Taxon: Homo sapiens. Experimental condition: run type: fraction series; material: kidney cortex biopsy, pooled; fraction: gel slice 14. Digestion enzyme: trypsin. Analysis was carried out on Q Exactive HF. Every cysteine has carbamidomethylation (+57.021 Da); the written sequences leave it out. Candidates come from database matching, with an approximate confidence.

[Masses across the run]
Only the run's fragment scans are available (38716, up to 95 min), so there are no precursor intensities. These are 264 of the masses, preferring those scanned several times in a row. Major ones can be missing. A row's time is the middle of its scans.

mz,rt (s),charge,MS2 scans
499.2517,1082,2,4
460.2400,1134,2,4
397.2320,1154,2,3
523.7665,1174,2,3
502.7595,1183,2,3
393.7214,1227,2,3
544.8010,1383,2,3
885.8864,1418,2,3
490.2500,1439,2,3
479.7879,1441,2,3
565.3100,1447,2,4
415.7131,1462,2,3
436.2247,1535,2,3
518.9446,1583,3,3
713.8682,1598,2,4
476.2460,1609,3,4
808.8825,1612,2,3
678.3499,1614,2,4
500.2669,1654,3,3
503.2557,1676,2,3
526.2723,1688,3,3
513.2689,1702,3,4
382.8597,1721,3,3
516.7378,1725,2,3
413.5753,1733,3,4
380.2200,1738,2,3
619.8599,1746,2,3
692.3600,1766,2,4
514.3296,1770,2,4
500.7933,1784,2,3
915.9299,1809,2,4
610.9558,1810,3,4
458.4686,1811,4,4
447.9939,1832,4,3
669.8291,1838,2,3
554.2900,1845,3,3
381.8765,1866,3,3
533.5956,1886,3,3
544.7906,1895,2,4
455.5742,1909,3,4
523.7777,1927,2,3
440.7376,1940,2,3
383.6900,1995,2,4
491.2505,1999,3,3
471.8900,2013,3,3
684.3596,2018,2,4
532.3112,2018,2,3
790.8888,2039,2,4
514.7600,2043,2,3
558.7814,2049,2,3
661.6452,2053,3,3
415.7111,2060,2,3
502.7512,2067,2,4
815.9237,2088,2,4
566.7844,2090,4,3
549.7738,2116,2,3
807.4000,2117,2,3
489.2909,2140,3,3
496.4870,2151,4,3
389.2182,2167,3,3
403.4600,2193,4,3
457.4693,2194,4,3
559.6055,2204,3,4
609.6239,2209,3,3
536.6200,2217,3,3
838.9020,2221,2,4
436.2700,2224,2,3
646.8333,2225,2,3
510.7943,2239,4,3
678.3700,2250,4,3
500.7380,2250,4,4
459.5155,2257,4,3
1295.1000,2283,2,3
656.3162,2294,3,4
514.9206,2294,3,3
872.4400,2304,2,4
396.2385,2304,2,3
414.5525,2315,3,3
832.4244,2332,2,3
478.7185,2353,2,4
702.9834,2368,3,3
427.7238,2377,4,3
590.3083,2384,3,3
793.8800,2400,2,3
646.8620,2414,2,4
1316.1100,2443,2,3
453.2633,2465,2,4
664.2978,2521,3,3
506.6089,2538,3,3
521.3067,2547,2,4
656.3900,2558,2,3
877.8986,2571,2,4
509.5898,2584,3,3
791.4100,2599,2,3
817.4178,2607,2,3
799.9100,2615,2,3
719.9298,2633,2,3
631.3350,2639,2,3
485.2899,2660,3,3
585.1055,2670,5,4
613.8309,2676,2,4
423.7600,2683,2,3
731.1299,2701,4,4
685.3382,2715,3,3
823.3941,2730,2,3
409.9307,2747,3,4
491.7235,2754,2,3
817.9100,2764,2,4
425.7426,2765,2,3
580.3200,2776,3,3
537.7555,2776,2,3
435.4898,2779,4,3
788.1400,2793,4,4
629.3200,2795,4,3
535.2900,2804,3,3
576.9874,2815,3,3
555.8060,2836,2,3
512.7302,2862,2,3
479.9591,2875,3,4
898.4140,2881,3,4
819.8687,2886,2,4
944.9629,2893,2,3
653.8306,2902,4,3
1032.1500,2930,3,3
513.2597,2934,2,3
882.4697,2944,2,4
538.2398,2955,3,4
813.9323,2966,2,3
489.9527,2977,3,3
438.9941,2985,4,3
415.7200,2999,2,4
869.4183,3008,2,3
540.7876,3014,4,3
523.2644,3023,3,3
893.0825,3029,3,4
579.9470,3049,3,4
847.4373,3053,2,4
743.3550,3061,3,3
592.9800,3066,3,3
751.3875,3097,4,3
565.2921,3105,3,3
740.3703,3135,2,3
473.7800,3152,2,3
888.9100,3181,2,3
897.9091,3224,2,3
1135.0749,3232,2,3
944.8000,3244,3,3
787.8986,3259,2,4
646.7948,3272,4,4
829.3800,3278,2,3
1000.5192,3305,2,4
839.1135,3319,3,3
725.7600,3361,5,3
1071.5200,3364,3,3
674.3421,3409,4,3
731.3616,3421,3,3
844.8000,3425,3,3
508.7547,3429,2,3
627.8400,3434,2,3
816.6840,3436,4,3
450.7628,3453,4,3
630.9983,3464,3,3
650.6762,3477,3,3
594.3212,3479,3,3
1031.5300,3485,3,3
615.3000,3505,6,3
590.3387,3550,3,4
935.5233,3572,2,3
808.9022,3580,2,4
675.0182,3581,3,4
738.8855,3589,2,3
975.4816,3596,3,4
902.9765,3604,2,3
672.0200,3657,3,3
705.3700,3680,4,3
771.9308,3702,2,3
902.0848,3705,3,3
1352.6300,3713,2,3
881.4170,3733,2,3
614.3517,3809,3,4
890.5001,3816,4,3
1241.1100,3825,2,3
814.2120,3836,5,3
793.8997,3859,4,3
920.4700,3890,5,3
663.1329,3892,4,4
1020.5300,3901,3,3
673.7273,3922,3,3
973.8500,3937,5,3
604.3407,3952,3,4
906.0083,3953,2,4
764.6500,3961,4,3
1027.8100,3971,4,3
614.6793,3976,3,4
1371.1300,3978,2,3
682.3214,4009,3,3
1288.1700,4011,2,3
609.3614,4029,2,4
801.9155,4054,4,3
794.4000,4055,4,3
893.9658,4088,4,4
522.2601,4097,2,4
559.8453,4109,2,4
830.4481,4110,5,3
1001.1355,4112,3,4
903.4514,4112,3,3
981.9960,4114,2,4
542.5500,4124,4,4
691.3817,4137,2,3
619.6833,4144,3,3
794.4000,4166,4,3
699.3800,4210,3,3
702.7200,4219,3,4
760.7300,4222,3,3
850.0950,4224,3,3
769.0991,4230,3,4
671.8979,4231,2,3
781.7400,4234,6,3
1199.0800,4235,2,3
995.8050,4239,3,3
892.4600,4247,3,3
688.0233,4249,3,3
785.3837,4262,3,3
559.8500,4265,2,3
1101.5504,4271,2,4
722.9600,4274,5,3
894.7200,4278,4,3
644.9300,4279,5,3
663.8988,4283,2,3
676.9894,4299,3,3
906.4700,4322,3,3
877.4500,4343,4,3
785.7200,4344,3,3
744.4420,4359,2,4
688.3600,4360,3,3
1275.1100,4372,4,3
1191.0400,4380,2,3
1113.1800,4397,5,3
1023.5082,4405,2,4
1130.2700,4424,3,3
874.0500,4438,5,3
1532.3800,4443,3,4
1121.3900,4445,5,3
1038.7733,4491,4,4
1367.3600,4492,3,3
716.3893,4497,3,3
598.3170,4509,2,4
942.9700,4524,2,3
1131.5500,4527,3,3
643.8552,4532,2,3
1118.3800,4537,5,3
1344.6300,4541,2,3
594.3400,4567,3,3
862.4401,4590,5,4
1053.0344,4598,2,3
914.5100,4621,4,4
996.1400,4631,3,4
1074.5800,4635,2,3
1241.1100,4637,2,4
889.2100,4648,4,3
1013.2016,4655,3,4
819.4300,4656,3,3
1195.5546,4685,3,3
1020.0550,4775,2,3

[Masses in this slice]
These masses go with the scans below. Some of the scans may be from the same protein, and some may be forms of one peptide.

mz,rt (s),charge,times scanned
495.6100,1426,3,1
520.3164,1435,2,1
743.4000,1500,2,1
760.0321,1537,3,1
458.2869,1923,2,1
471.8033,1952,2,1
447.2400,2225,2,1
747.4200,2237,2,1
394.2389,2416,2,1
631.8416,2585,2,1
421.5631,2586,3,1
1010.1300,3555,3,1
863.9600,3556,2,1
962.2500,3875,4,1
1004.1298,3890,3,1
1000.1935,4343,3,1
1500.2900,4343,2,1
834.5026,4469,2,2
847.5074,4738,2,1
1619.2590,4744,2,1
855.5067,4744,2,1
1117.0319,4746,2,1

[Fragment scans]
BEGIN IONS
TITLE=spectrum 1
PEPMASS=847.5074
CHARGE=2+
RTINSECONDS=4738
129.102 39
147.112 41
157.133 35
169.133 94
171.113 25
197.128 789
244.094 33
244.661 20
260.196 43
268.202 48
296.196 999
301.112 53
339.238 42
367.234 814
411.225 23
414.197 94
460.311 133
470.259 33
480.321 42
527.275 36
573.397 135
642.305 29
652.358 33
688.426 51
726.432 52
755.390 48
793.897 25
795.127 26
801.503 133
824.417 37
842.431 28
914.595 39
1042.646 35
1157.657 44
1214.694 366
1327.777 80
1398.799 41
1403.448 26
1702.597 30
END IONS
Candidates: {"[Delta:H(2)C(2)]-IGVAIGDQILDLSIIK": "85%", "something unlisted": "15%"}
Protein: Fumarylacetoacetase (FAH, P16930)
Explained peaks:
b3	296.20
b4	367.23
b2	197.13
y11	1214.69
y5	573.40
y4	460.31
y7	801.50
int. IGDQ	414.20
a2	169.13
y12	1327.78
int. GDQ	301.11
y6	688.43
a3	268.20
y10	1157.66
y2	260.20
b5	480.32
a4	339.24
y13	1398.80
y1	147.11
y8	914.60
y1-H2O	129.10
y9	1042.65
b7	652.36
int. DQIL	470.26
int. DQ	244.09
int. VA	171.11

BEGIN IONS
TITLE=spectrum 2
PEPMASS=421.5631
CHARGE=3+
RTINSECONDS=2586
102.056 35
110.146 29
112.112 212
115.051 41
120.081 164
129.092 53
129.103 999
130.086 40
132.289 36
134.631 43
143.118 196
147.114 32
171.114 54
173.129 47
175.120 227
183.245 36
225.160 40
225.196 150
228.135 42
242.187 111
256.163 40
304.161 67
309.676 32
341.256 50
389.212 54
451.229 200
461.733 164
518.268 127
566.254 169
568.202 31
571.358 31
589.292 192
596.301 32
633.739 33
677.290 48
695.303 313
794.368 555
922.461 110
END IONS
Candidates: {"GGILKVEDFER": "99%"}
Protein: Nucleoside diphosphate phosphatase ENTPD5 (ENTPD5, O75356)
Explained peaks:
y6	794.37
y5	695.30
y1	175.12
y3	451.23
int. GI-CO	143.12
y4	566.25
immonium F	120.08
y7(2+)	461.73
y8(2+)	518.27
int. LK	242.19
y7	922.46
y2	304.16
int. GI	171.11
int. LKV	341.26
y5-H2O	677.29
b3	228.14
b2	115.05
immonium E	102.06

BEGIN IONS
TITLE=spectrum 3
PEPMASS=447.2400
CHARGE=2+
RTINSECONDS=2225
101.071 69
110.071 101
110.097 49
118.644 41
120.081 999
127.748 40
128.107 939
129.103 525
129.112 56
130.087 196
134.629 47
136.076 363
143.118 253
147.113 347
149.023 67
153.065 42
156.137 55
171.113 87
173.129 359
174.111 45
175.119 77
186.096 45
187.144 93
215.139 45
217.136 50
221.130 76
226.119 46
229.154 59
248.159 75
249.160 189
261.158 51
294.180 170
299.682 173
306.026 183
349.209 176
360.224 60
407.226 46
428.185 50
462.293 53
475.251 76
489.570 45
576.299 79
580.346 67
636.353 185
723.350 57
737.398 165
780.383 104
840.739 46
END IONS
Candidates: {"LGFTDVNK": "99%"}
Protein: Transmembrane 9 superfamily member 4 (TM9SF4, Q92544)
Explained peaks:
immonium F	120.08
y1-H2O	129.10
y1	147.11
a2	143.12
y1-NH3	130.09
y7	780.38
b2	171.11
y5	576.30
y4	475.25
y3	360.22
y2	261.16

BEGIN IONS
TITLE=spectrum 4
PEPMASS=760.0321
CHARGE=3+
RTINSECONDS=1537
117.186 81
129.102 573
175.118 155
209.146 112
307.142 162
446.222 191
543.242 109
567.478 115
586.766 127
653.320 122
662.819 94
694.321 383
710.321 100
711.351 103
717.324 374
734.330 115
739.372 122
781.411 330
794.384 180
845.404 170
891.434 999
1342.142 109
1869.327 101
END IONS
Candidates: {"RPM[Oxidation]GQMKPDDSKPPVYGACK": "45%", "RPMGQM[Oxidation]KPDDSKPPVYGACK": "45%"}
The peaks do not settle the modification site.
Protein: Fumarylacetoacetase (FAH, P16930)
Explained peaks (best match):
y8	891.43
y1-H2O	129.10
b12(2+)	694.32
b6	717.32
b7-CH4SO	781.41
y8(2+)	446.22
y7	794.38
b7	845.40
y2	307.14
b10(2+)	586.77
b6-CH4SO	653.32
b13-NH3(2+)	734.33
int. PDDSK	543.24

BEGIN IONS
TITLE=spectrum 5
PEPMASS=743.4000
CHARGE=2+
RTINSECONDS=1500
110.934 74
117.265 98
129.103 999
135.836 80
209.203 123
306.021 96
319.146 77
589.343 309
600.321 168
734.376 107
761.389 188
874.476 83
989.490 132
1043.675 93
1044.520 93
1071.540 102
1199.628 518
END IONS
Candidates: {"GTKPIDLGN[Deamidated]GQTRK": "90%"}
Protein: Fumarylacetoacetase (FAH, P16930)
Explained peaks:
y1-H2O	129.10
y11	1199.63
y5	589.34
y7	761.39
y11(2+)	600.32
y9	989.49
y8	874.48

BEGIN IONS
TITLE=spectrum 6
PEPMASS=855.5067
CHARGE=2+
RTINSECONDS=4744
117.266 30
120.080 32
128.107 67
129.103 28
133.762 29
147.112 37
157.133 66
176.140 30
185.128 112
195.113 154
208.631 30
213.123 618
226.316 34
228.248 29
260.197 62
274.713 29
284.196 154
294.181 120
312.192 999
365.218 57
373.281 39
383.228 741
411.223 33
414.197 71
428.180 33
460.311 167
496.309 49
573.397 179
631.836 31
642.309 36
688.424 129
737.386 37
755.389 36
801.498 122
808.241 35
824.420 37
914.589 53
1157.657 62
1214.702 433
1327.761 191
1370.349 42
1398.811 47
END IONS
Relative to scan 1, the neutral mass is about 16.00 Da heavier. Recurring here: scan 1's y5, y6, y7, y8, y10, y11, y12 and y13. Shifted by that mass: that scan's b2 to 213.12, b3 to 312.19, b4 to 383.23, b5 to 496.31.
Candidates: {"[Acetyl]-IGVAIGDQILDLSIIK": "85%", "something unlisted": "15%"}
Protein: Fumarylacetoacetase (FAH, P16930)
Explained peaks:
b3	312.19
b4	383.23
b2	213.12
y11	1214.70
y12	1327.76
y5	573.40
y4	460.31
b2-H2O	195.11
a3	284.20
y6	688.42
y7	801.50
b3-H2O	294.18
a2	185.13
int. IGDQ	414.20
a1	128.11
y2	260.20
y10	1157.66
b4-H2O	365.22
y8	914.59
b5	496.31
y13	1398.81
y3	373.28
y1	147.11
y1-H2O	129.10

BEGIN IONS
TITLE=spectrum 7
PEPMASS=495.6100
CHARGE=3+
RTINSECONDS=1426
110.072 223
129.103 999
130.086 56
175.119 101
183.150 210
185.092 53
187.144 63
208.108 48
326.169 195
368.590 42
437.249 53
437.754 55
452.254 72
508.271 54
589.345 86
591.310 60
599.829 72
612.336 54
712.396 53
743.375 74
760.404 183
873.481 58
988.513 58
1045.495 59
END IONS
Relative to scan 5, the neutral mass is about 0.98 Da lighter. Shared peaks include scan 5's y5. Moved by the same mass, divided by the ion's charge: scan 5's y7 to 760.40, y8 to 873.48, y9 to 988.51, y11(2+) to 599.83.
Candidates: {"GTKPIDLGNGQTRK": "90%"}
Protein: Fumarylacetoacetase (FAH, P16930)
Explained peaks:
y1-H2O	129.10
int. PID	326.17
y7	760.40
y5	589.35
y7-NH3	743.38
y11(2+)	599.83
y11-NH3(2+)	591.31
y9	988.51
y8	873.48
y1-NH3	130.09
y8(2+) M+1	437.75
b6	612.34
y8(2+)	437.25

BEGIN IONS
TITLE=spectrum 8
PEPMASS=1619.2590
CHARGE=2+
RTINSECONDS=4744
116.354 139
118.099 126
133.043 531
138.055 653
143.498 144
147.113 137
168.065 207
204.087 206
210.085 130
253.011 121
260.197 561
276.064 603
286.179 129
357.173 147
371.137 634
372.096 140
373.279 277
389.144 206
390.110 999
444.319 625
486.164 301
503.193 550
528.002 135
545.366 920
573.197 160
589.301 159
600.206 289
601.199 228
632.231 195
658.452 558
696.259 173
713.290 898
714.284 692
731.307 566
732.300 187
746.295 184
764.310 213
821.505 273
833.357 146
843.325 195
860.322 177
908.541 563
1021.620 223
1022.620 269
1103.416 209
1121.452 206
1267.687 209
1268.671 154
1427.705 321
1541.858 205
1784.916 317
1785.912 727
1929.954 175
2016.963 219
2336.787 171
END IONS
Candidates: {"EVCDNLENFTSGSPFLCMDLSYITALLK": "99%"}
Protein: Nucleoside diphosphate phosphatase ENTPD5 (ENTPD5, O75356)
Explained peaks:
y5	545.37
b6-H2O	713.29
b6-NH3	714.28
b3-H2O	371.14
y4	444.32
int. CD	276.06
b6	731.31
y8	908.54
y2	260.20
y6	658.45
int. CDNL	503.19
immonium C(cam)	133.04
y12	1427.71
y15	1784.92
b4-H2O	486.16
b5-H2O	600.21
y3	373.28
y7	821.51
y9 M+1	1022.62
b5-NH3	601.20
y9	1021.62
int. PFLCMD	764.31
y11	1267.69
b9	1121.45
b3	389.14
b7-NH3	843.33
int. NLE	357.17
y1	147.11

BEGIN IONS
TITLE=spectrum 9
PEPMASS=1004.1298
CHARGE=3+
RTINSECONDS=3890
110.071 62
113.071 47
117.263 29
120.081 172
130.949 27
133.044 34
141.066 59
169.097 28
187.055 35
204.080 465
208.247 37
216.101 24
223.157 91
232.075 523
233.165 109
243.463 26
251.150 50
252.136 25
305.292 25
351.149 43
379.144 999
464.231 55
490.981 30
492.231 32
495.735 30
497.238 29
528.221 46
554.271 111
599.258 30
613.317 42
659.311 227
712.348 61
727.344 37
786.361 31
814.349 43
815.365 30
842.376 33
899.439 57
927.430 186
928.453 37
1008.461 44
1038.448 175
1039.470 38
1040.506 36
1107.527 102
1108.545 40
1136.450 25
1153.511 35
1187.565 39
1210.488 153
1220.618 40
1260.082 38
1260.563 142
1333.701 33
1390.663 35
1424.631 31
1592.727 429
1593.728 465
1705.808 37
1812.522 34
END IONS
Candidates: {"CAFISQASATMHLPATIGDYTDFYSSR": "90%"}
Protein: Fumarylacetoacetase (FAH, P16930)
Explained peaks:
b3	379.14
b2	232.08
y14 M+1	1593.73
a2	204.08
y14	1592.73
y5	659.31
y8	1038.45
immonium F	120.08
y10	1210.49
int. HL-CO	223.16
immonium H	110.07
a4	464.23
int. HL	251.15
a3	351.15
y23(2+)	1260.08
y15	1705.81
a1	133.04
b4	492.23
y12	1424.63
int. PA	169.10
y9-NH3	1136.45

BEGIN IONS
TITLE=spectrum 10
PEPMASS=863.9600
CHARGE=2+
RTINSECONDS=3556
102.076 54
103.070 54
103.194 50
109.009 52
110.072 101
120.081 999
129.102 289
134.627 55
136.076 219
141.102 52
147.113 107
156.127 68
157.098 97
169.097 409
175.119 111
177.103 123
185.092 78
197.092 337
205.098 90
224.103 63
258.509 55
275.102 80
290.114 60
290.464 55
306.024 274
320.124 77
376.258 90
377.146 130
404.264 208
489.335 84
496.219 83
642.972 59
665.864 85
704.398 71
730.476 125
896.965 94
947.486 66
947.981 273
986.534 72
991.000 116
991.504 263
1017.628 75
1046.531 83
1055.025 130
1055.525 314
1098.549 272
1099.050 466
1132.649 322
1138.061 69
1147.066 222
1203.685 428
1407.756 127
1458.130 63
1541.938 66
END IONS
Candidates: {"DGFGFADSTVLQLTKK": "90%"}
Protein: Nucleoside diphosphate phosphatase ENTPD5 (ENTPD5, O75356)
Explained peaks:
immonium F	120.08
y11	1203.69
y10	1132.65
y1-H2O	129.10
b4	377.15
y13	1407.76
y6	730.48
y1	147.11
y3	376.26
y4	489.34
b3	320.12
y9	1017.63
y13(2+)	704.40

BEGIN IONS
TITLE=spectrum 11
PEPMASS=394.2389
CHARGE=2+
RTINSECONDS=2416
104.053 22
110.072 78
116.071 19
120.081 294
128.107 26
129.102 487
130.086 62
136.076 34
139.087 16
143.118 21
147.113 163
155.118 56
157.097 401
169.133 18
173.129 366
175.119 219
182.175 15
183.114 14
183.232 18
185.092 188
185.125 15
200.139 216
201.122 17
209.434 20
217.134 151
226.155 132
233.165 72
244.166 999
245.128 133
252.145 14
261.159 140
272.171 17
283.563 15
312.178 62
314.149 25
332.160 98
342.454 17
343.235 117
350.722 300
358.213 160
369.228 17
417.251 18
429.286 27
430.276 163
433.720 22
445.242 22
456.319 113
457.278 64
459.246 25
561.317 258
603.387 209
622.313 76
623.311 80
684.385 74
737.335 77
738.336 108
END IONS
Candidates: {"SPFLVPK": "99%"}
Protein: Nucleoside diphosphate phosphatase ENTPD5 (ENTPD5, O75356)
Explained peaks:
y2	244.17
y1-H2O	129.10
a2	157.10
y6(2+)	350.72
immonium F	120.08
y5	603.39
b2	185.09
y1	147.11
int. PFL	358.21
int. PF-CO	217.13
int. FL	261.16
int. PF	245.13
y2-H2O	226.16
y3	343.24
y4	456.32
b3	332.16
int. FL-CO	233.17
int. PFLV	457.28
y1-NH3	130.09
b3-H2O	314.15
b4	445.24
a4	417.25

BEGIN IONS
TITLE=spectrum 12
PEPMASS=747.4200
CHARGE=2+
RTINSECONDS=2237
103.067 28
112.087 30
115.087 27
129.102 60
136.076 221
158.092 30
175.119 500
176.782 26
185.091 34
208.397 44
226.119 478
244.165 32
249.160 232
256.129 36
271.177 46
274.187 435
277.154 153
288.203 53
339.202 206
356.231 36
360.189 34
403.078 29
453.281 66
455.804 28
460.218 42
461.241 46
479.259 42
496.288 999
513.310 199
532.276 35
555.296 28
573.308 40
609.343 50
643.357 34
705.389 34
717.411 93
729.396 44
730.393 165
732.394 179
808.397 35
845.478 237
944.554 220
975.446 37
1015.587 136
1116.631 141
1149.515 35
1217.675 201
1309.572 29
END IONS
Candidates: {"YLTTAVITNKDVR": "99%"}
Protein: Eukaryotic translation initiation factor 3 subunit E (EIF3E, P60228)
Explained peaks:
y1	175.12
y2	274.19
y7	845.48
a2	249.16
immonium Y	136.08
y8	944.55
y11	1217.68
y6	732.39
b2	277.15
y10	1116.63
y9	1015.59
y11(2+)	609.34
b4-H2O	461.24
b4	479.26
b5-H2O	532.28
b3-H2O	360.19
immonium R-NH3	112.09
y1-NH3	158.09

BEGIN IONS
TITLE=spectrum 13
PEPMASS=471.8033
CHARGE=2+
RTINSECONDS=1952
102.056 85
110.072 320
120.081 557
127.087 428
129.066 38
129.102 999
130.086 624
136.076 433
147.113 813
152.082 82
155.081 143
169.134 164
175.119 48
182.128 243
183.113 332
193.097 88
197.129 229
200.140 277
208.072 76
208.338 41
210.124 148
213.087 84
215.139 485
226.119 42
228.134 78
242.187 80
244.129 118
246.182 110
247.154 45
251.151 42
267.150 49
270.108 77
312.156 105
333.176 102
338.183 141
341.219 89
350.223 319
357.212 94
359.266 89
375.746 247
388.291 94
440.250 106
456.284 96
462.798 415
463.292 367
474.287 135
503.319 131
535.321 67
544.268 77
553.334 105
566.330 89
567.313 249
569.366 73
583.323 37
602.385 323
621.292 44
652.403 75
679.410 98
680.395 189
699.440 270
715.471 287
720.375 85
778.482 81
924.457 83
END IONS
Candidates: {"QVLKDLVK": "99%"}
Protein: Eukaryotic translation initiation factor 3 subunit E (EIF3E, P60228)
Explained peaks:
y1-H2O	129.10
y1	147.11
y1-NH3	130.09
prec-H2O(2+)	462.80
prec-NH3(2+)	463.29
y5	602.39
y6	715.47
a2	200.14
b5-NH3	567.31
b6-NH3	680.40
b2-H2O	210.12
y4	474.29
y2	246.18
b6-H2O	679.41
y4-H2O	456.28
int. LKD	357.21
y3	359.27
b5-H2O	566.33
b3	341.22
b7-H2O	778.48
b2	228.13

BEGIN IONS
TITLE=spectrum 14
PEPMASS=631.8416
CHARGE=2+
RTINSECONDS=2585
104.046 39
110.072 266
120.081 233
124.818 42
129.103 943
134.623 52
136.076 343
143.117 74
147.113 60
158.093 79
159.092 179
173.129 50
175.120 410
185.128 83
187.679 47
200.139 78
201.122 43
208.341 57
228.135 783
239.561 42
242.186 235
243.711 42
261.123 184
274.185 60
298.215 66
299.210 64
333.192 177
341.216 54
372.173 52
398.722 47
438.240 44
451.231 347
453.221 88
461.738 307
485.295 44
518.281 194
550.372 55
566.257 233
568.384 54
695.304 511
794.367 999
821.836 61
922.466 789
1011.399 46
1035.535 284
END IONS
Same neutral mass as scan 2, in a different charge state and at about the same time. Recurring here: scan 2's y1, y3, y4, y5, y6, y7, y7(2+) and y8(2+).
Candidates: {"GGILKVEDFER": "99%"}
Protein: Nucleoside diphosphate phosphatase ENTPD5 (ENTPD5, O75356)
Explained peaks:
y6	794.37
y7	922.47
b3	228.14
y5	695.30
y1	175.12
y3	451.23
y7(2+)	461.74
y8	1035.54
int. LK	242.19
immonium F	120.08
y4	566.26
y8(2+)	518.28
y7-NH3(2+)	453.22
y1-NH3	158.09
a3	200.14
b6-H2O	550.37
b4	341.22
b6	568.38

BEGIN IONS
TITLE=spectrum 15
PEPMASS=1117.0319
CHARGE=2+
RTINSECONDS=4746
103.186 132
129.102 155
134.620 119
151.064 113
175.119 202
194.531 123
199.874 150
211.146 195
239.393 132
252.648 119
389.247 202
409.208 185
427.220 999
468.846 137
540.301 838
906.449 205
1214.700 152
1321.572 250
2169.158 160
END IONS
Candidates: {"[Delta:H(2)C(2)]-LASEILMQNWDAAMEDLTR": "40%", "something unlisted": "60%"}
Protein: Eukaryotic translation initiation factor 3 subunit E (EIF3E, P60228), if the peptide is right
Explained peaks:
b4	427.22
b5	540.30
y11	1321.57
y8	906.45
y1	175.12
y3	389.25
b2	211.15
b4-H2O	409.21

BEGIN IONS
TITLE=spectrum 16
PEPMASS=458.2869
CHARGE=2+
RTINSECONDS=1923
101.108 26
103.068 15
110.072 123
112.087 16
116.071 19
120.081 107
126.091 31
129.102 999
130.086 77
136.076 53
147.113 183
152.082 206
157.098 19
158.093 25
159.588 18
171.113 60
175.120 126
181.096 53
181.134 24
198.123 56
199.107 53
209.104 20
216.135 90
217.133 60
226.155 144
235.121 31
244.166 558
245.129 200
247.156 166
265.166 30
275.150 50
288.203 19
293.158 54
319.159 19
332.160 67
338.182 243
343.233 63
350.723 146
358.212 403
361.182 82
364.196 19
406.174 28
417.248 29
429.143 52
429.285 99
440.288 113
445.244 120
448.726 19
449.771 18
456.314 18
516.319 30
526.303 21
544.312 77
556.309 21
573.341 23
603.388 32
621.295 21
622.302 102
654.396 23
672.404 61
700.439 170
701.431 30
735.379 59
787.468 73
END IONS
Relative to scan 11, this peptide measures about 128.10 Da heavier. The peaks in common include scan 11's y1, y2, y3, y4, y5 and y6(2+). Shifted by that mass: that scan's b4 to 573.34 (b5 here).
Candidates: {"KSPFLVPK": "99%"}
Protein: Nucleoside diphosphate phosphatase ENTPD5 (ENTPD5, O75356)
Explained peaks:
y1-H2O	129.10
y2	244.17
int. PFL	358.21
y1	147.11
y6	700.44
y6(2+)	350.72
y2-H2O	226.16
int. SPFL	445.24
immonium F	120.08
b2	216.14
y1-NH3	130.09
y7	787.47
int. SPF	332.16
y3	343.23
b6	672.40
b2-H2O	198.12
b2-NH3	199.11
y5	603.39
a1	101.11
b5	573.34
b6-H2O	654.40
b5-NH3	556.31
y4	456.31
prec-NH3(2+)	449.77

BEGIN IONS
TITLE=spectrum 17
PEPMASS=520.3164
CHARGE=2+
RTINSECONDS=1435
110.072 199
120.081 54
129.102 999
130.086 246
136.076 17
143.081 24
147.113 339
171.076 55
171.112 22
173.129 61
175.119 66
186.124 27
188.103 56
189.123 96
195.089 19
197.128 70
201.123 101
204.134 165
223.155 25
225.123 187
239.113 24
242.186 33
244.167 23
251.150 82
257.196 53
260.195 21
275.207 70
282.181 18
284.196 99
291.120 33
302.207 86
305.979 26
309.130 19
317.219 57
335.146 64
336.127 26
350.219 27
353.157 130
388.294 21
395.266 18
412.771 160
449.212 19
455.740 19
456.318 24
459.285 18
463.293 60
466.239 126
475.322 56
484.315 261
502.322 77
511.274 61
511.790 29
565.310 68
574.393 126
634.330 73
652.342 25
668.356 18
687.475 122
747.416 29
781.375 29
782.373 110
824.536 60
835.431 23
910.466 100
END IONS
Candidates: {"NTHLVSLKK": "99%"}
Protein: 2-oxoglutarate dehydrogenase-like, mitochondrial (OGDHL, Q9ULD0)
Explained peaks:
y1-H2O	129.10
y1	147.11
y1-NH3	130.09
immonium H	110.07
y7(2+)	412.77
b3	353.16
y5	574.39
b4	466.24
y6	687.48
b6-H2O	634.33
y2	275.21
b5	565.31
b3-H2O	335.15
y8(2+)	463.29
y7	824.54
a2	188.10
y4	475.32
y2-H2O	257.20
b7-H2O	747.42
int. HLV	350.22
b3-NH3	336.13
b6	652.34
y3	388.29
b4-NH3	449.21

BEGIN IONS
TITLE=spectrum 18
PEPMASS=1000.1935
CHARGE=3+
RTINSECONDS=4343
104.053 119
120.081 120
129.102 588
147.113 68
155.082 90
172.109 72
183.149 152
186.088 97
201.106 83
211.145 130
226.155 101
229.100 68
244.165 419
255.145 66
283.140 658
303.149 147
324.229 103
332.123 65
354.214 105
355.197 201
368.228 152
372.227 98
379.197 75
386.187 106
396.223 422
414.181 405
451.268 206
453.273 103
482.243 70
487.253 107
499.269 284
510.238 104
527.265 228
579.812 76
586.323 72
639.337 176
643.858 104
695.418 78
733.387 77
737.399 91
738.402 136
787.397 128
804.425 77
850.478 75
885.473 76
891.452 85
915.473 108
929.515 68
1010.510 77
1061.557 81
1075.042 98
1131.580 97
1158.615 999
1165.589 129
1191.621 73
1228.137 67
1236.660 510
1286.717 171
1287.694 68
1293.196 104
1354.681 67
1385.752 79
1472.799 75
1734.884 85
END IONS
Candidates: {"MPGQLPILEGEVFDSVKPGLSAFVDQPK": "99%"}
Protein: Nucleoside diphosphate phosphatase ENTPD5 (ENTPD5, O75356)
Explained peaks:
y11	1158.62
int. PGQ	283.14
y1-H2O	129.10
y23(2+)	1236.66
int. PGQL	396.22
y2	244.17
b4	414.18
a5	499.27
b5	527.27
y3-NH3	355.20
int. PILEGE	639.34
y12	1286.72
int. LP-CO	183.15
int. LP	211.15
b11	1165.59
y7-NH3	787.40
immonium F	120.08
immonium M	104.05
y4	487.25
a4	386.19
y3-H2O	354.21
y12(2+)	643.86
y24(2+)	1293.20
b5-NH3	510.24
int. LPI	324.23
int. PILE	453.27
y2-H2O	226.16
y3	372.23
y20(2+)	1075.04
int. GQ	186.09
y21(2+)	1131.58
b7	737.40
int. PG	155.08
y8	891.45
y16	1734.88
a2	201.11
y10	1061.56
y13	1385.75
y7	804.43
y19(2+)	1010.51
y6	733.39
y11(2+)	579.81
y14	1472.80
b8	850.48
y5	586.32
b2	229.10
y1	147.11
y23-NH3(2+)	1228.14

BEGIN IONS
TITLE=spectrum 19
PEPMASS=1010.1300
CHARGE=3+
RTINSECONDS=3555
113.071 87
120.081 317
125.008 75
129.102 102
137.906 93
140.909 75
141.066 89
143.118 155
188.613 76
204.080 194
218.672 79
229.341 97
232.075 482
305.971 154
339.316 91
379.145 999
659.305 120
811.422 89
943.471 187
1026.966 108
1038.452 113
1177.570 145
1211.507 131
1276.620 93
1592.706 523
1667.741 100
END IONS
Candidates: {"CAFISQASATM[Oxidation]HLPATIGDYTDFYSSR via the M+2 peak": "55%", "something unlisted": "45%"}
Protein: Fumarylacetoacetase (FAH, P16930), if the peptide is right
Explained peaks:
b3	379.15
y14	1592.71
b2	232.08
immonium F	120.08
a2	204.08
y5	659.31
y8	1038.45

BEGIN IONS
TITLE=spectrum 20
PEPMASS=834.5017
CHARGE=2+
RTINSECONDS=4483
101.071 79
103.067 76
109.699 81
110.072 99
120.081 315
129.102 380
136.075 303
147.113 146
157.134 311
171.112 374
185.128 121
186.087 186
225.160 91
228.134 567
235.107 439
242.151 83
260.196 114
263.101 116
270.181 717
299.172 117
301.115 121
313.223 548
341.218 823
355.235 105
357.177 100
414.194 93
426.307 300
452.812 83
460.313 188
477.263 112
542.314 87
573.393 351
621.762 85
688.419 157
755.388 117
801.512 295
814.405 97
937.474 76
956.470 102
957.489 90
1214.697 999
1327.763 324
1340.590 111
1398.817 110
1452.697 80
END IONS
Relative to scan 1, the neutral mass is about 26.01 Da lighter. Shared peaks include scan 1's y1, y2, y4, y5, y6, y7, y11 and y13. Shifted by that mass: that scan's b2 to 171.11, b3 to 270.18, b4 to 341.22.
Candidates: {"IGVAIGDQILDLSIIK": "99%"}
Protein: Fumarylacetoacetase (FAH, P16930)
Explained peaks:
y11	1214.70
b4	341.22
b3	270.18
int. GVA	228.13
a4	313.22
y1-H2O	129.10
b2	171.11
y5	573.39
int. AI-CO	157.13
y7	801.51
y4	460.31
y6	688.42
y1	147.11
int. GDQ	301.12
int. AI	185.13
y2	260.20
y13	1398.82
int. QIL	355.24
int. DQI	357.18
int. QI	242.15
immonium Q	101.07

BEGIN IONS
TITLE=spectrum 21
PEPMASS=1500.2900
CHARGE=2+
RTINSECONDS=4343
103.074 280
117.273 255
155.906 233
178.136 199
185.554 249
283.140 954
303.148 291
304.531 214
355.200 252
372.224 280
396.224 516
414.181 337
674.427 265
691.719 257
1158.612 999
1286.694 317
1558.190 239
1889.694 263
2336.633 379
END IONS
Candidates: {"MPGQLPILEGEVFDSVKPGLSAFVDQPK via the M+1 peak": "60%", "something unlisted": "40%"}
Protein: Nucleoside diphosphate phosphatase ENTPD5 (ENTPD5, O75356), if the peptide is right
Explained peaks:
y11	1158.61
int. PGQ	283.14
int. PGQL	396.22
b4	414.18
y12	1286.69
y3	372.22
y3-NH3	355.20

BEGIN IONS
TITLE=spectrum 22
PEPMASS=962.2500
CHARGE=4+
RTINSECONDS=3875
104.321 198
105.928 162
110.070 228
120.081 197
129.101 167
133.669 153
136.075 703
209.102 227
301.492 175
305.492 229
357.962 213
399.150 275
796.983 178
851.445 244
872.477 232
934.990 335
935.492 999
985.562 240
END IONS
Candidates: unidentified

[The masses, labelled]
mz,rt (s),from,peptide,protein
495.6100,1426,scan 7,GTKPIDLGNGQTRK,FAH
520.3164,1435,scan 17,NTHLVSLKK,OGDHL
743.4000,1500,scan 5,GTKPIDLGN[Deamidated]GQTRK,FAH
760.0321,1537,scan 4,RPM[Oxidation]GQMKPDDSKPPVYGACK (site uncertain),FAH
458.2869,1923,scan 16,KSPFLVPK,ENTPD5
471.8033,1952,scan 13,QVLKDLVK,EIF3E
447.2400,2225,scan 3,LGFTDVNK,TM9SF4
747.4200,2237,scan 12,YLTTAVITNKDVR,EIF3E
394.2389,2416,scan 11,SPFLVPK,ENTPD5
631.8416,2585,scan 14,GGILKVEDFER,ENTPD5
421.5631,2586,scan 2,GGILKVEDFER,ENTPD5
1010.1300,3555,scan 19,CAFISQASATM[Oxidation]HLPATIGDYTDFYSSR via the M+2 peak (uncertain),"FAH, if the peptide is right"
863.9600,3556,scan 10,DGFGFADSTVLQLTKK,ENTPD5
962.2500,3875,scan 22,unassigned,-
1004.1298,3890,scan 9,CAFISQASATMHLPATIGDYTDFYSSR,FAH
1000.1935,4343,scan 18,MPGQLPILEGEVFDSVKPGLSAFVDQPK,ENTPD5
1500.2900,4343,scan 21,MPGQLPILEGEVFDSVKPGLSAFVDQPK via the M+1 peak (uncertain),"ENTPD5, if the peptide is right"
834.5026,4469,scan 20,IGVAIGDQILDLSIIK,FAH
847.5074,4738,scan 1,[Delta:H(2)C(2)]-IGVAIGDQILDLSIIK,FAH
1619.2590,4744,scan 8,EVCDNLENFTSGSPFLCMDLSYITALLK,ENTPD5
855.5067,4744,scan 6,[Acetyl]-IGVAIGDQILDLSIIK,FAH
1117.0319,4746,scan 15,[Delta:H(2)C(2)]-LASEILMQNWDAAMEDLTR (only a guess),"EIF3E, if the peptide is right"

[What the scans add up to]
- Scans 1, 4, 5, 6, 7, 9 and 20: 4 peptides of Fumarylacetoacetase (FAH, P16930). These scans cover residues 32-47, 105-131, 175-194 and 369-382 of its 419 residues. Scan 19 may belong here too.
- Scans 2, 8, 10, 11, 14, 16 and 18: 6 peptides of Nucleoside diphosphate phosphatase ENTPD5 (ENTPD5, O75356). These scans cover residues 71-98, 154-161, 347-357 and 361-404 of its 428 residues. Scan 21 may belong here too.
- Scans 12 and 13: 2 peptides of Eukaryotic translation initiation factor 3 subunit E (EIF3E, P60228). These scans cover residues 256-268 and 272-279 of its 445 residues. Scan 15 may belong here too.